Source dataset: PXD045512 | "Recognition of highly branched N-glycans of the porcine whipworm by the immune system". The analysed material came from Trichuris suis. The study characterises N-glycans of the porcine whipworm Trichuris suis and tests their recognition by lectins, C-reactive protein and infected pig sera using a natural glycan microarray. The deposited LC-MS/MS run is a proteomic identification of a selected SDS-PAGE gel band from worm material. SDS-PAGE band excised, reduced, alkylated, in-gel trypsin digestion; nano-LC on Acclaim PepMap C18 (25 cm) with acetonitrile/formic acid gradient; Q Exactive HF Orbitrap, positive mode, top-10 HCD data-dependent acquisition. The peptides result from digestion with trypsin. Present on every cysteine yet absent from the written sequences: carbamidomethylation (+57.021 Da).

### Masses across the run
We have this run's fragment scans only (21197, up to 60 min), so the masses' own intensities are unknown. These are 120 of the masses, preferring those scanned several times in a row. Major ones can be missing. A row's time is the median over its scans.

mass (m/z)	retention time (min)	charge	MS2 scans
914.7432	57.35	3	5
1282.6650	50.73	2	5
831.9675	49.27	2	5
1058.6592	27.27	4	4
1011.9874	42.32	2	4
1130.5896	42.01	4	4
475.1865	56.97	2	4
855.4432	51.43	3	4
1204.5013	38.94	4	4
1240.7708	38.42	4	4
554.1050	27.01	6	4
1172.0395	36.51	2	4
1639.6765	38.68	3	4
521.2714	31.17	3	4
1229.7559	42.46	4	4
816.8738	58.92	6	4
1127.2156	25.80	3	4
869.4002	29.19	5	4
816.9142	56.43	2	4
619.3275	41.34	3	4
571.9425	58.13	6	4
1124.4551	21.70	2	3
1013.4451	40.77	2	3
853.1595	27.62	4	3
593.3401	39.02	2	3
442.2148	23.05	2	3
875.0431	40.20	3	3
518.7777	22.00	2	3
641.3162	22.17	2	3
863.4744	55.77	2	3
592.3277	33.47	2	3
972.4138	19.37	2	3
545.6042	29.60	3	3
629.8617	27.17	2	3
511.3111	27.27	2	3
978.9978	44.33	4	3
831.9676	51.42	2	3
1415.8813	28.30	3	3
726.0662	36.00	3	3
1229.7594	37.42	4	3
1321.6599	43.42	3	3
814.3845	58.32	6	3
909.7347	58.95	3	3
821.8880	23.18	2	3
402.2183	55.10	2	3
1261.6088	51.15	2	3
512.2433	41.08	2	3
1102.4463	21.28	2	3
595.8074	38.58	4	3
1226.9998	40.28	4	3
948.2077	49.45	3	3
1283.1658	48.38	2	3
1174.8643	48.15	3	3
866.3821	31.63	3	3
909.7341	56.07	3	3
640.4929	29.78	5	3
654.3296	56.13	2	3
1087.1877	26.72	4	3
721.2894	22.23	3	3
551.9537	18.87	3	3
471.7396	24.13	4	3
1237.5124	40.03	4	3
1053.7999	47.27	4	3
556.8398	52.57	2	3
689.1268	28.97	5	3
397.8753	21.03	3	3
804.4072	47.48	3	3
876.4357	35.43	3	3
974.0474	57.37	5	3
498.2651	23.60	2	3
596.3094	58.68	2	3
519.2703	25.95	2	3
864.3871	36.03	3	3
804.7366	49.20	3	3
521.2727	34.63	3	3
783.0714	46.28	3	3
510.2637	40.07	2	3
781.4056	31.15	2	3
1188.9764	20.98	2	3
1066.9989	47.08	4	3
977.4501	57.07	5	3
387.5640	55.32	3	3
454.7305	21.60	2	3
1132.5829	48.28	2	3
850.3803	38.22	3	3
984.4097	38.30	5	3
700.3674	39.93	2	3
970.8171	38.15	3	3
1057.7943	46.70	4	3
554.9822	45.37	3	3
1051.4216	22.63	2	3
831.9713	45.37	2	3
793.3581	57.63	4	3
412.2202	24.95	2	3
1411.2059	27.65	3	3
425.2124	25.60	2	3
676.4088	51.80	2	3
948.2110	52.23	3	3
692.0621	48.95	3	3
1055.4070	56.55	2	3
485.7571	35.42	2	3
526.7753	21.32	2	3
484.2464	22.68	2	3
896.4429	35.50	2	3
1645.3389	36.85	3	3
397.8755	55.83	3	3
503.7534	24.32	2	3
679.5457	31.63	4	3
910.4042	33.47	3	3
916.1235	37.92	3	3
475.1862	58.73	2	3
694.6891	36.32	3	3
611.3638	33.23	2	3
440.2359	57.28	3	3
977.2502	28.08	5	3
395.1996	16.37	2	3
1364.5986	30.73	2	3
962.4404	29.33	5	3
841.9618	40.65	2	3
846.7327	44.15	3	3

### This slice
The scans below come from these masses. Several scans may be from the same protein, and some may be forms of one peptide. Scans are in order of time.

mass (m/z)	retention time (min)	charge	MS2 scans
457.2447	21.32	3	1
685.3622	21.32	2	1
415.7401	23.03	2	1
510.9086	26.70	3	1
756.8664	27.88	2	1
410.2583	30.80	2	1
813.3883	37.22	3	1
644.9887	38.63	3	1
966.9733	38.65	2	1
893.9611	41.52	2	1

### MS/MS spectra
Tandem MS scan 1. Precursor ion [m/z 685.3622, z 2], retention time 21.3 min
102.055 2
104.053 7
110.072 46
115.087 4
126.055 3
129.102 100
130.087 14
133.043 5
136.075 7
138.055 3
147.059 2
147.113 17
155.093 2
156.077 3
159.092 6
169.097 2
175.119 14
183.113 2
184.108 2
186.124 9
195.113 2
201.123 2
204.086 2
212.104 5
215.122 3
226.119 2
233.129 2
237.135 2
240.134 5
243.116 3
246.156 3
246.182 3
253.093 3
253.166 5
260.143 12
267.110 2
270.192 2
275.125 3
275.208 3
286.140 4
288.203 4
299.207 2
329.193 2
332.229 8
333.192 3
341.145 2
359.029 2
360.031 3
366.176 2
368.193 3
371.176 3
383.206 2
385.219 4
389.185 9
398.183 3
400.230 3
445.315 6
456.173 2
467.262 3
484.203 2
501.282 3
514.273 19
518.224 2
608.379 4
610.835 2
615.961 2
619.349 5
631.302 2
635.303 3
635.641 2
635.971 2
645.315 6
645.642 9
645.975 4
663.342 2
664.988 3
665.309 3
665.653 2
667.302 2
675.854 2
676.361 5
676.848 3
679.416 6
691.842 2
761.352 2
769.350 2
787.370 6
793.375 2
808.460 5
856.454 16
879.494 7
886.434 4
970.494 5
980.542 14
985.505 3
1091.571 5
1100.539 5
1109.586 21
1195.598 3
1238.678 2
Peak labels:
* 175.119 = y(1) +R
* 400.230 = y(3) +PQ
* 514.273 = y(4) +N
* 787.370 = y(7) +GTD
* 886.434 = y(8) +V
* 985.505 = y(9) +V
* 1100.539 = y(10) +D
* 270.192 = b(2) +LR
* 385.219 = b(3) +D
* 856.454 = b(8)
* 970.494 = b(9) +N
* 1195.598 = b(11) +PQ
* 383.206 = y(3)-NH3
* 253.166 = b(2)-NH3
* 368.193 = b(3)-NH3
* 467.262 = b(4)-NH3
* 676.361 = precursor-H2O(2+)
* 676.848 = precursor-NH3(2+)
Peptide matches:
1. LRDVVGTDNPQR (0.98)
Source protein: Transmembrane protein (M513_01428, A0A085MKL2)
Probable second peptide in the scan: MKETAEAYLGKK/2 at m/z 684.86, with y(1) 147.113, b(2) 260.143, y(2) 275.208, y(3) 332.229, b(3) 389.185, y(4) 445.315, y(5) 608.379, y(6) 679.416, b(7) 761.352, y(7) 808.460, y(8) 879.494, y(9) 980.542, y(10) 1109.586

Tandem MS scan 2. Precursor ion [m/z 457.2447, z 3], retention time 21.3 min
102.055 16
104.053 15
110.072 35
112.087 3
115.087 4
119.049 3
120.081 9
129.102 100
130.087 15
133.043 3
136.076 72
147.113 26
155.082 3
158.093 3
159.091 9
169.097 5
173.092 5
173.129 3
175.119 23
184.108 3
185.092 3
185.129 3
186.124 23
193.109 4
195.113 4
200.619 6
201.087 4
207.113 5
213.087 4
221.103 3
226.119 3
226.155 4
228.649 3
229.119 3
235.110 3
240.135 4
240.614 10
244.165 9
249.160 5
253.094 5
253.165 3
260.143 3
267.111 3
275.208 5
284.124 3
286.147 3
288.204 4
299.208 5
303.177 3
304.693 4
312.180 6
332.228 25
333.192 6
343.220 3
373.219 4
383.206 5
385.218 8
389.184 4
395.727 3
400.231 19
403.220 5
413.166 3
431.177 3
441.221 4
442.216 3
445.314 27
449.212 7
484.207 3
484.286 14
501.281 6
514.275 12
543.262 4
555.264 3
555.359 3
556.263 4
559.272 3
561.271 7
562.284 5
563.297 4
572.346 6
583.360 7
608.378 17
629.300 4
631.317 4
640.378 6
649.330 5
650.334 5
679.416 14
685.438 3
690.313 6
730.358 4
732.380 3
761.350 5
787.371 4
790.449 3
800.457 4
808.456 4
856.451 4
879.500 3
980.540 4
Same neutral mass as scan 1, in a different charge state and at about the same time. Shared peaks include scan 1's b(3), b(8), y(1), y(3), y(4) and y(7).
Peak labels:
* 175.119 = y(1) +R
* 303.177 = y(2) +Q
* 400.231 = y(3) +P
* 200.619 = y(3)(2+)
* 514.275 = y(4) +N
* 629.300 = y(5) +D
* 730.358 = y(6) +T
* 787.371 = y(7) +G
* 385.218 = b(3) +LRD
* 484.286 = b(4) +V
* 583.360 = b(5) +V
* 640.378 = b(6) +G
* 856.451 = b(8) +TD
* 158.093 = y(1)-NH3
* 286.147 = y(2)-NH3
* 383.206 = y(3)-NH3
* 253.165 = b(2)-NH3
* 184.108 = b(3)-H2O(2+)
* 312.180 = b(6)-NH3(2+)
* 555.359 = a(5)
* 112.087 = imm. R-NH3
Peptide matches:
1. LRDVVGTDNPQR (0.99)
Source protein: Transmembrane protein (M513_01428, A0A085MKL2)
Probable second peptide in the scan: MKETAEAYLGKK/3 at m/z 456.91, with y(1) 147.113, b(2) 260.143, y(2) 275.208, y(3) 332.228, b(3) 389.184, y(4) 445.314, b(5) 561.271, y(5) 608.378, y(6) 679.416, b(6) 690.313, b(7) 761.350, y(7) 808.456, y(8) 879.500, y(9) 980.540

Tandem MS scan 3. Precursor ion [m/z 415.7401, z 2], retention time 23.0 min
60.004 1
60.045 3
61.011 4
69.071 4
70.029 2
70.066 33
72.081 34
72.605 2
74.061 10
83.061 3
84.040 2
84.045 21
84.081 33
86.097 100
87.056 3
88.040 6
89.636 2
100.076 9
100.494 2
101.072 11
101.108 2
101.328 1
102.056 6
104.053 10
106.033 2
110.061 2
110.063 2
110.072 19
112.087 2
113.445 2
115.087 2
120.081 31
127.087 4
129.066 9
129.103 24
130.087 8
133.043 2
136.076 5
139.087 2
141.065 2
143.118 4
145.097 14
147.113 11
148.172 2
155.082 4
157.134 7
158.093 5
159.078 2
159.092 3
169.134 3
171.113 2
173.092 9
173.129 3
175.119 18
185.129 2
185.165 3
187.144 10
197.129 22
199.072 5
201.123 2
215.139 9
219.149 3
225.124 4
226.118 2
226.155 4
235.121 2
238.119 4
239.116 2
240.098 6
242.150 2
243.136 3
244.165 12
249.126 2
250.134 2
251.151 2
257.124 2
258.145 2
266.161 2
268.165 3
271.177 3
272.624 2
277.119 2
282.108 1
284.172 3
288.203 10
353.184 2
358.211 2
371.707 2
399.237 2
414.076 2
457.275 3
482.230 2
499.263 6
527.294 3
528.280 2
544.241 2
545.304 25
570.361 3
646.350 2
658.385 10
Peak labels:
* 175.119 = y(1) +R
* 288.203 = y(2) +L
* 545.304 = y(4) +EQ
* 658.385 = y(5) +I
* 173.092 = b(2) +AT
* 158.093 = y(1)-NH3
* 271.177 = y(2)-NH3
* 399.237 = y(3)-NH3
* 527.294 = y(4)-H2O
* 528.280 = y(4)-NH3
* 371.707 = y(6)-NH3(2+)
* 155.082 = b(2)-H2O
* 268.165 = b(3)-H2O
* 145.097 = a(2)
* 74.061 = imm. T
* 84.045 = imm. E-H2O
* 86.097 = imm. L/I
* 101.072 = imm. Q
* 102.056 = imm. E
* 112.087 = imm. R-NH3
Peptide matches:
1. ATIEQLR (0.30)

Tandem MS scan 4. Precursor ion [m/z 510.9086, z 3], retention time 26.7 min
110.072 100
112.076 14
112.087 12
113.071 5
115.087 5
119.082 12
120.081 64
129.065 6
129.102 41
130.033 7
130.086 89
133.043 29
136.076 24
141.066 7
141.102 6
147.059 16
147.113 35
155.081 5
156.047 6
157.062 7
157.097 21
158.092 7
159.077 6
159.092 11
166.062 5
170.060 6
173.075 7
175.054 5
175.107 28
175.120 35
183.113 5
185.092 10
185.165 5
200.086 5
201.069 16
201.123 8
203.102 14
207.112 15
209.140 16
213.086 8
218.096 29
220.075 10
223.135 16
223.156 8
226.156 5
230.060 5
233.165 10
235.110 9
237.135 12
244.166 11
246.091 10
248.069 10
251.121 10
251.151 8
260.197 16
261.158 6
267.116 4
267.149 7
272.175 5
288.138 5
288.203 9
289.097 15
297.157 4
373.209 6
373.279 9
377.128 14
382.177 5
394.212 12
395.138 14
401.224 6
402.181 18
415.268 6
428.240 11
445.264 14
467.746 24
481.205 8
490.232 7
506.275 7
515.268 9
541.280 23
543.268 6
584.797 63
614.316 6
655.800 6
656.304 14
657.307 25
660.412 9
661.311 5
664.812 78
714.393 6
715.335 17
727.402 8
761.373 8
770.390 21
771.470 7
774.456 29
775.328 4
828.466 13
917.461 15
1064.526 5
Peak labels:
* 175.120 = y(1) +R
* 445.264 = y(3) +NR
* 223.135 = y(3)(2+)
* 394.212 = y(6)(2+) +LND
* 467.746 = y(7)(2+) +F
* 541.280 = y(8)(2+) +F
* 584.797 = y(9)(2+) +S
* 664.812 = y(10)(2+) +C
* 715.335 = y(11)(2+) +T
* 203.102 = b(2) +TT
* 158.092 = y(1)-NH3
* 428.240 = y(3)-NH3
* 543.268 = y(4)-NH3
* 657.307 = y(5)-NH3
* 770.390 = y(6)-NH3
* 917.461 = y(7)-NH3
* 1064.526 = y(8)-NH3
* 656.304 = y(10)-NH3(2+)
* 185.092 = b(2)-H2O
* 175.107 = a(2)
* 377.128 = internal-CSF-H2O
* 382.177 = internal-SFF
* 395.138 = internal-CSF
* 490.232 = internal-FLND
* 112.087 = imm. R-NH3
* 120.081 = imm. F
* 133.043 = imm. C(cam)
Peptide matches:
1. TTCSFFLNDNRR (0.99)
Source protein: WD40-like protein (M514_13981, A0A085MYK0)

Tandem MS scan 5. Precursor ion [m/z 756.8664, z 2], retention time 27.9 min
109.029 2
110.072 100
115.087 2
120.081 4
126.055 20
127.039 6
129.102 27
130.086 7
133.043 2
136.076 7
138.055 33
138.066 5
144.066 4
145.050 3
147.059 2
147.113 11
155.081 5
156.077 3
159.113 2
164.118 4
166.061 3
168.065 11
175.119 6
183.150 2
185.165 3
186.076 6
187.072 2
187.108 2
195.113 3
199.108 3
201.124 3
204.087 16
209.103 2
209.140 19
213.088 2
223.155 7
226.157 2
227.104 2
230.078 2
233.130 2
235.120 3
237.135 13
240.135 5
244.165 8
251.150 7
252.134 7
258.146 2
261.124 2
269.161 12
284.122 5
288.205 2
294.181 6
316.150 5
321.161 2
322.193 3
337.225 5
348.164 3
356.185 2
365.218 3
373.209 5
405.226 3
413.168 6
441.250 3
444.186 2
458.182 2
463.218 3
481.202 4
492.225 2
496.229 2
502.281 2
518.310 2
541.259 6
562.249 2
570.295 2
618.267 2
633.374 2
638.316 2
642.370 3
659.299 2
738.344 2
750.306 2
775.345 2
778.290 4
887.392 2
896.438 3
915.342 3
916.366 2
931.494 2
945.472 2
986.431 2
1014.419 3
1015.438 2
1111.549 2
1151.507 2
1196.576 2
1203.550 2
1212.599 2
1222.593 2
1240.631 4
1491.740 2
Peak labels: no ion series assigned
Peptide matches: no confident match

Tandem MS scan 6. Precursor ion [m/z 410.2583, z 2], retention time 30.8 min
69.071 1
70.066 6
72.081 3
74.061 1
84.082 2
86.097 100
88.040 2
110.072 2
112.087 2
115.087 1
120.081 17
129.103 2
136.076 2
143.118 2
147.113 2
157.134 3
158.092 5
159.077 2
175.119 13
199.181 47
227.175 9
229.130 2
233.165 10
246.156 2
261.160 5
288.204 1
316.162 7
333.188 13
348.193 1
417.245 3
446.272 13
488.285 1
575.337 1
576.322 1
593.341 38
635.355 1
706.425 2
Peak labels:
* 175.119 = y(1) +R
* 246.156 = y(2) +A
* 333.188 = y(3) +S
* 446.272 = y(4) +I
* 593.341 = y(5) +F
* 706.425 = y(6) +I
* 227.175 = b(2) +LI
* 158.092 = y(1)-NH3
* 229.130 = y(2)-NH3
* 316.162 = y(3)-NH3
* 199.181 = a(2)
* 159.077 = internal-SA
* 233.165 = internal-IF-CO
* 261.160 = internal-IF
* 348.193 = internal-FIS
* 86.097 = imm. L/I
* 112.087 = imm. R-NH3
* 120.081 = imm. F
Peptide matches:
1. LIFISAR (0.99)
Source protein: WD40-like protein (M514_13981, A0A085MYK0)

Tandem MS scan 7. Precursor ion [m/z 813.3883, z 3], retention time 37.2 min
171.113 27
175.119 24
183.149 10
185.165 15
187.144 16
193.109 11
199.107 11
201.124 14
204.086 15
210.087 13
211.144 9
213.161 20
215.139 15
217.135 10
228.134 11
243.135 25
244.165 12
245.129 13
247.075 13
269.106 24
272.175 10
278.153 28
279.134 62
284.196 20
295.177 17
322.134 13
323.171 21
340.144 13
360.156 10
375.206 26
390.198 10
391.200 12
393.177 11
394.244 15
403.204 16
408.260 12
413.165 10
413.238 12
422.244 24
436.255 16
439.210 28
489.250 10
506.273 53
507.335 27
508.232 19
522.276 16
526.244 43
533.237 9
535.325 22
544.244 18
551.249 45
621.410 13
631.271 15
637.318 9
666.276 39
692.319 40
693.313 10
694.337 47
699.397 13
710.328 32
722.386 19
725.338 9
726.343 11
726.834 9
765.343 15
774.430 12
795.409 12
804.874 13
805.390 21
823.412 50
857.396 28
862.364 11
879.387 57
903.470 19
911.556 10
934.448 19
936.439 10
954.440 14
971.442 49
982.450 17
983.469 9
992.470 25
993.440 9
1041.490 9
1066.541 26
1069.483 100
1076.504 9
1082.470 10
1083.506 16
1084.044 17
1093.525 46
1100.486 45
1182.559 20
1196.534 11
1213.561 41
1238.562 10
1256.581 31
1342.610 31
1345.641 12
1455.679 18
Peak labels:
* 278.153 = y(2) +MK
* 393.177 = y(3) +D
* 551.249 = y(5) +GT
* 666.276 = y(6) +D
* 765.343 = y(7) +V
* 879.387 = y(8) +N
* 992.470 = y(9) +I
* 1093.525 = y(10) +T
* 1256.581 = y(11) +Y
* 269.106 = b(2) +HM
* 340.144 = b(3) +A
* 439.210 = b(4) +V
* 526.244 = b(5) +S
* 710.328 = b(7) +PS
* 823.412 = b(8) +L
* 1069.483 = b(10) +MD
* 1182.559 = b(11) +I
* 533.237 = y(5)-H2O
* 862.364 = y(8)-NH3
* 1238.562 = y(11)-H2O
* 1041.490 = y(19)-NH3(2+)
* 322.134 = b(3)-H2O
* 508.232 = b(5)-H2O
* 692.319 = b(7)-H2O
* 403.204 = b(8)-H2O(2+)
* 936.439 = b(9)-H2O
* 360.156 = internal-LMD
* 544.244 = internal-PSLMD
Peptide matches:
1. HMAVSPSLMDIYTINVDGTDMK (0.99)
Source protein: WD40-like protein (M514_13981, A0A085MYK0)

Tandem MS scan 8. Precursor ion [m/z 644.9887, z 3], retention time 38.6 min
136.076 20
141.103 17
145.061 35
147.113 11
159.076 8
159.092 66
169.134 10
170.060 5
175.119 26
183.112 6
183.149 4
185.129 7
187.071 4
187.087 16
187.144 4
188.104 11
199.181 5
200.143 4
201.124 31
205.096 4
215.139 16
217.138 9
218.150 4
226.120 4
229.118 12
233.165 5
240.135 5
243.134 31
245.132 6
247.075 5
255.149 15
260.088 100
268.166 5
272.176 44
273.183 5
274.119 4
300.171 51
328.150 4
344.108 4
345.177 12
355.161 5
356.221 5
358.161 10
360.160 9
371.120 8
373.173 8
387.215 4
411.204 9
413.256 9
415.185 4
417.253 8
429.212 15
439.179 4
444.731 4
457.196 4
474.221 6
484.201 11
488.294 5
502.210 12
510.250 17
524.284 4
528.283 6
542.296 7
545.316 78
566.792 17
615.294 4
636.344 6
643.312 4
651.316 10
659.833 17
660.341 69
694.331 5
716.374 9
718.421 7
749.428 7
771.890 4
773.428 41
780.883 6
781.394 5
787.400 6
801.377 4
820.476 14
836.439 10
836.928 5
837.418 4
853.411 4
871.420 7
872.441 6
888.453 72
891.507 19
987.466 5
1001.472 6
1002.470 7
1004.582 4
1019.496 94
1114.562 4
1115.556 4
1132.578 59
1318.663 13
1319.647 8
Peak labels:
* 175.119 = y(1) +R
* 417.253 = y(3) +NK
* 488.294 = y(4) +A
* 545.316 = y(5) +G
* 660.341 = y(6) +D
* 773.428 = y(7) +I
* 387.215 = y(7)(2+)
* 888.453 = y(8) +D
* 444.731 = y(8)(2+)
* 1019.496 = y(9) +M
* 510.250 = y(9)(2+)
* 1132.578 = y(10) +L
* 566.792 = y(10)(2+)
* 1318.663 = y(11) +W
* 659.833 = y(11)(2+)
* 716.374 = y(12)(2+) +L
* 145.061 = b(2) +SG
* 260.088 = b(3) +D
* 373.173 = b(4) +L
* 502.210 = b(5) +E
* 615.294 = b(6) +L
* 801.377 = b(7) +W
* 528.283 = y(5)-NH3
* 643.312 = y(6)-NH3
* 871.420 = y(8)-NH3
* 1001.472 = y(9)-H2O
* 1002.470 = y(9)-NH3
* 1114.562 = y(10)-H2O
* 1115.556 = y(10)-NH3
* 651.316 = y(11)-NH3(2+)
* 771.890 = y(13)-H2O(2+)
* 355.161 = b(4)-H2O
* 484.201 = b(5)-H2O
* 345.177 = a(4)
* 474.221 = a(5)
* 201.124 = internal-DL-CO
* 215.139 = internal-LE-CO
* 217.138 = internal-LM-CO
* 229.118 = internal-DL
* 243.134 = internal-LE
* 245.132 = internal-LM
* 247.075 = internal-MD
* 272.176 = internal-LW-CO
* 300.171 = internal-LW
* 356.221 = internal-LEL
* 358.161 = internal-DLE
* 360.160 = internal-LMD
* 411.204 = internal-ELW-H2O
* 413.256 = internal-LWL
* 415.185 = internal-GDLE
* 429.212 = internal-ELW
* 542.296 = internal-LELW
* 159.092 = imm. W
Peptide matches:
1. SGDLELWLMDIDGANKR (0.99)
Source protein: WD40-like protein (M514_13981, A0A085MYK0)

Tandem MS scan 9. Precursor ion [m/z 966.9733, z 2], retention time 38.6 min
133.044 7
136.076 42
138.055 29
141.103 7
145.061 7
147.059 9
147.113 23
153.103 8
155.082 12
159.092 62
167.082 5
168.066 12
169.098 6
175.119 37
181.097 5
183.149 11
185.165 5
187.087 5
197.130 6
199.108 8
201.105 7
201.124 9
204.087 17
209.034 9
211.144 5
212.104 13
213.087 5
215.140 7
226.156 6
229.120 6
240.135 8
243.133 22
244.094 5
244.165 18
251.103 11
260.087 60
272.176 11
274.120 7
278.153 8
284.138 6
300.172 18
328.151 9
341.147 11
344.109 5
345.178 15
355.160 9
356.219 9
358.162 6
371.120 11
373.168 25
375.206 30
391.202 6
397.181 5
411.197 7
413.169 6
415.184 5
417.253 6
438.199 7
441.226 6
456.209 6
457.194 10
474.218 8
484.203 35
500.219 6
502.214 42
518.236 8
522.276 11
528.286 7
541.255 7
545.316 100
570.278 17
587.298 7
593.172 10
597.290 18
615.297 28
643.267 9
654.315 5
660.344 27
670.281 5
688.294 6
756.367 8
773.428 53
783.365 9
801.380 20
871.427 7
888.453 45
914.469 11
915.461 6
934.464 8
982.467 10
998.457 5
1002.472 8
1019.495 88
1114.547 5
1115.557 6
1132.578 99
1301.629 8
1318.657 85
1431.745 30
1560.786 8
Same neutral mass as scan 8, at another charge and at about the same time. The peaks in common include scan 8's y(3), y(5), y(6), y(7), y(8), y(9), y(10) and y(11).
Peak labels:
* 175.119 = y(1) +R
* 417.253 = y(3) +NK
* 545.316 = y(5) +GA
* 660.344 = y(6) +D
* 773.428 = y(7) +I
* 888.453 = y(8) +D
* 1019.495 = y(9) +M
* 1132.578 = y(10) +L
* 1318.657 = y(11) +W
* 1431.745 = y(12) +L
* 1560.786 = y(13) +E
* 145.061 = b(2) +SG
* 260.087 = b(3) +D
* 373.168 = b(4) +L
* 502.214 = b(5) +E
* 615.297 = b(6) +L
* 801.380 = b(7) +W
* 914.469 = b(8) +L
* 528.286 = y(5)-NH3
* 871.427 = y(8)-NH3
* 1002.472 = y(9)-NH3
* 1115.557 = y(10)-NH3
* 1301.629 = y(11)-NH3
* 355.160 = b(4)-H2O
* 484.203 = b(5)-H2O
* 597.290 = b(6)-H2O
* 783.365 = b(7)-H2O
* 345.178 = a(4)
* 474.218 = a(5)
* 201.124 = internal-DL-CO
* 215.140 = internal-LE-CO
* 229.120 = internal-DL
* 243.133 = internal-LE
* 244.094 = internal-DGA
* 272.176 = internal-LW-CO
* 300.172 = internal-LW
* 356.219 = internal-LEL
* 358.162 = internal-DLE
* 415.184 = internal-GDLE
* 159.092 = imm. W
Peptide matches:
1. SGDLELWLMDIDGANKR (0.99)
Source protein: WD40-like protein (M514_13981, A0A085MYK0)

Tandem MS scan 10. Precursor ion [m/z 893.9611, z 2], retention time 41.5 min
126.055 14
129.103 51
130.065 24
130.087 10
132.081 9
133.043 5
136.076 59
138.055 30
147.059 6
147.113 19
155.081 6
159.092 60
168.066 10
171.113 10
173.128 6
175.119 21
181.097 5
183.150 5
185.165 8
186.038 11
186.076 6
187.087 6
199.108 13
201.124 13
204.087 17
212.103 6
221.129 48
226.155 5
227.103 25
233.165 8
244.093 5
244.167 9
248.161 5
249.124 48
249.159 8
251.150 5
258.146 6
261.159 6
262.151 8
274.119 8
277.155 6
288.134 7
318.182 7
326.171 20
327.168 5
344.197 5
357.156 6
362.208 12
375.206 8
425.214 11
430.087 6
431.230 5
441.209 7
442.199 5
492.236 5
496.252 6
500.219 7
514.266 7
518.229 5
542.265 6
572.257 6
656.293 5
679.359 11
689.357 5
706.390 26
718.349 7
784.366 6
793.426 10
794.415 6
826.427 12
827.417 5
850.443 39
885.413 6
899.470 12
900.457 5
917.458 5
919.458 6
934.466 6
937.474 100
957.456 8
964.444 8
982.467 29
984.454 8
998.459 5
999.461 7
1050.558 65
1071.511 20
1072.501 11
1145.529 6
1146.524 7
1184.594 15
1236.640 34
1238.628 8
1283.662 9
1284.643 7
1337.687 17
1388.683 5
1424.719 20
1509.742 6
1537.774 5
Peak labels:
* 175.119 = y(1) +R
* 262.151 = y(2) +S
* 425.214 = y(3) +Y
* 706.390 = y(6) +PAL
* 793.426 = y(7) +S
* 850.443 = y(8) +G
* 937.474 = y(9) +S
* 1050.558 = y(10) +L
* 1236.640 = y(11) +W
* 1337.687 = y(12) +T
* 1424.719 = y(13) +S
* 249.124 = b(2) +TF
* 362.208 = b(3) +L
* 689.357 = y(6)-NH3
* 919.458 = y(9)-H2O
* 344.197 = b(3)-H2O
* 431.230 = b(4)-H2O
* 221.129 = a(2)
* 173.128 = internal-LS-CO
* 201.124 = internal-LS
* 233.165 = internal-FL-CO
* 249.159 = internal-LY-CO
* 258.146 = internal-LSG
* 261.159 = internal-FL
* 277.155 = internal-LY
* 288.134 = internal-TW
* 136.076 = imm. Y
* 159.092 = imm. W
Peptide matches:
1. TFLSTWLSGSPALYSR at M+1 (0.99)
Source protein: Transmembrane protein (M513_01428, A0A085MKL2)

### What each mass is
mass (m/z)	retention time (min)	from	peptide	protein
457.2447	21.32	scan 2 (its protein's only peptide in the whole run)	LRDVVGTDNPQR	Transmembrane protein (A0A085MKL2) (rests on one peptide)
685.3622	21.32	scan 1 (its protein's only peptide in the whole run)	LRDVVGTDNPQR	Transmembrane protein (A0A085MKL2) (rests on one peptide)
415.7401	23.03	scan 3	ATIEQLR (only a guess)	-
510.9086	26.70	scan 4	TTCSFFLNDNRR	WD40-like protein (A0A085MYK0)
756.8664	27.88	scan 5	unlabelled	-
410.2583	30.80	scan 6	LIFISAR	WD40-like protein (A0A085MYK0)
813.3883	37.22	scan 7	HMAVSPSLMDIYTINVDGTDMK	WD40-like protein (A0A085MYK0)
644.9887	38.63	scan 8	SGDLELWLMDIDGANKR	WD40-like protein (A0A085MYK0)
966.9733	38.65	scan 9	SGDLELWLMDIDGANKR	WD40-like protein (A0A085MYK0)
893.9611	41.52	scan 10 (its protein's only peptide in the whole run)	TFLSTWLSGSPALYSR at M+1	Transmembrane protein (A0A085MKL2) (rests on one peptide)

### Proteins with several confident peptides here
- Scans 1, 2 and 10: 2 peptides of Transmembrane protein (M513_01428, A0A085MKL2). These scans cover residues 160-175 and 264-275 of its 574 residues.
- Scans 4, 6, 7, 8 and 9: 4 peptides of WD40-like protein (M514_13981, A0A085MYK0). These scans cover residues 92-103, 184-200, 243-264 and 333-339 of its 382 residues.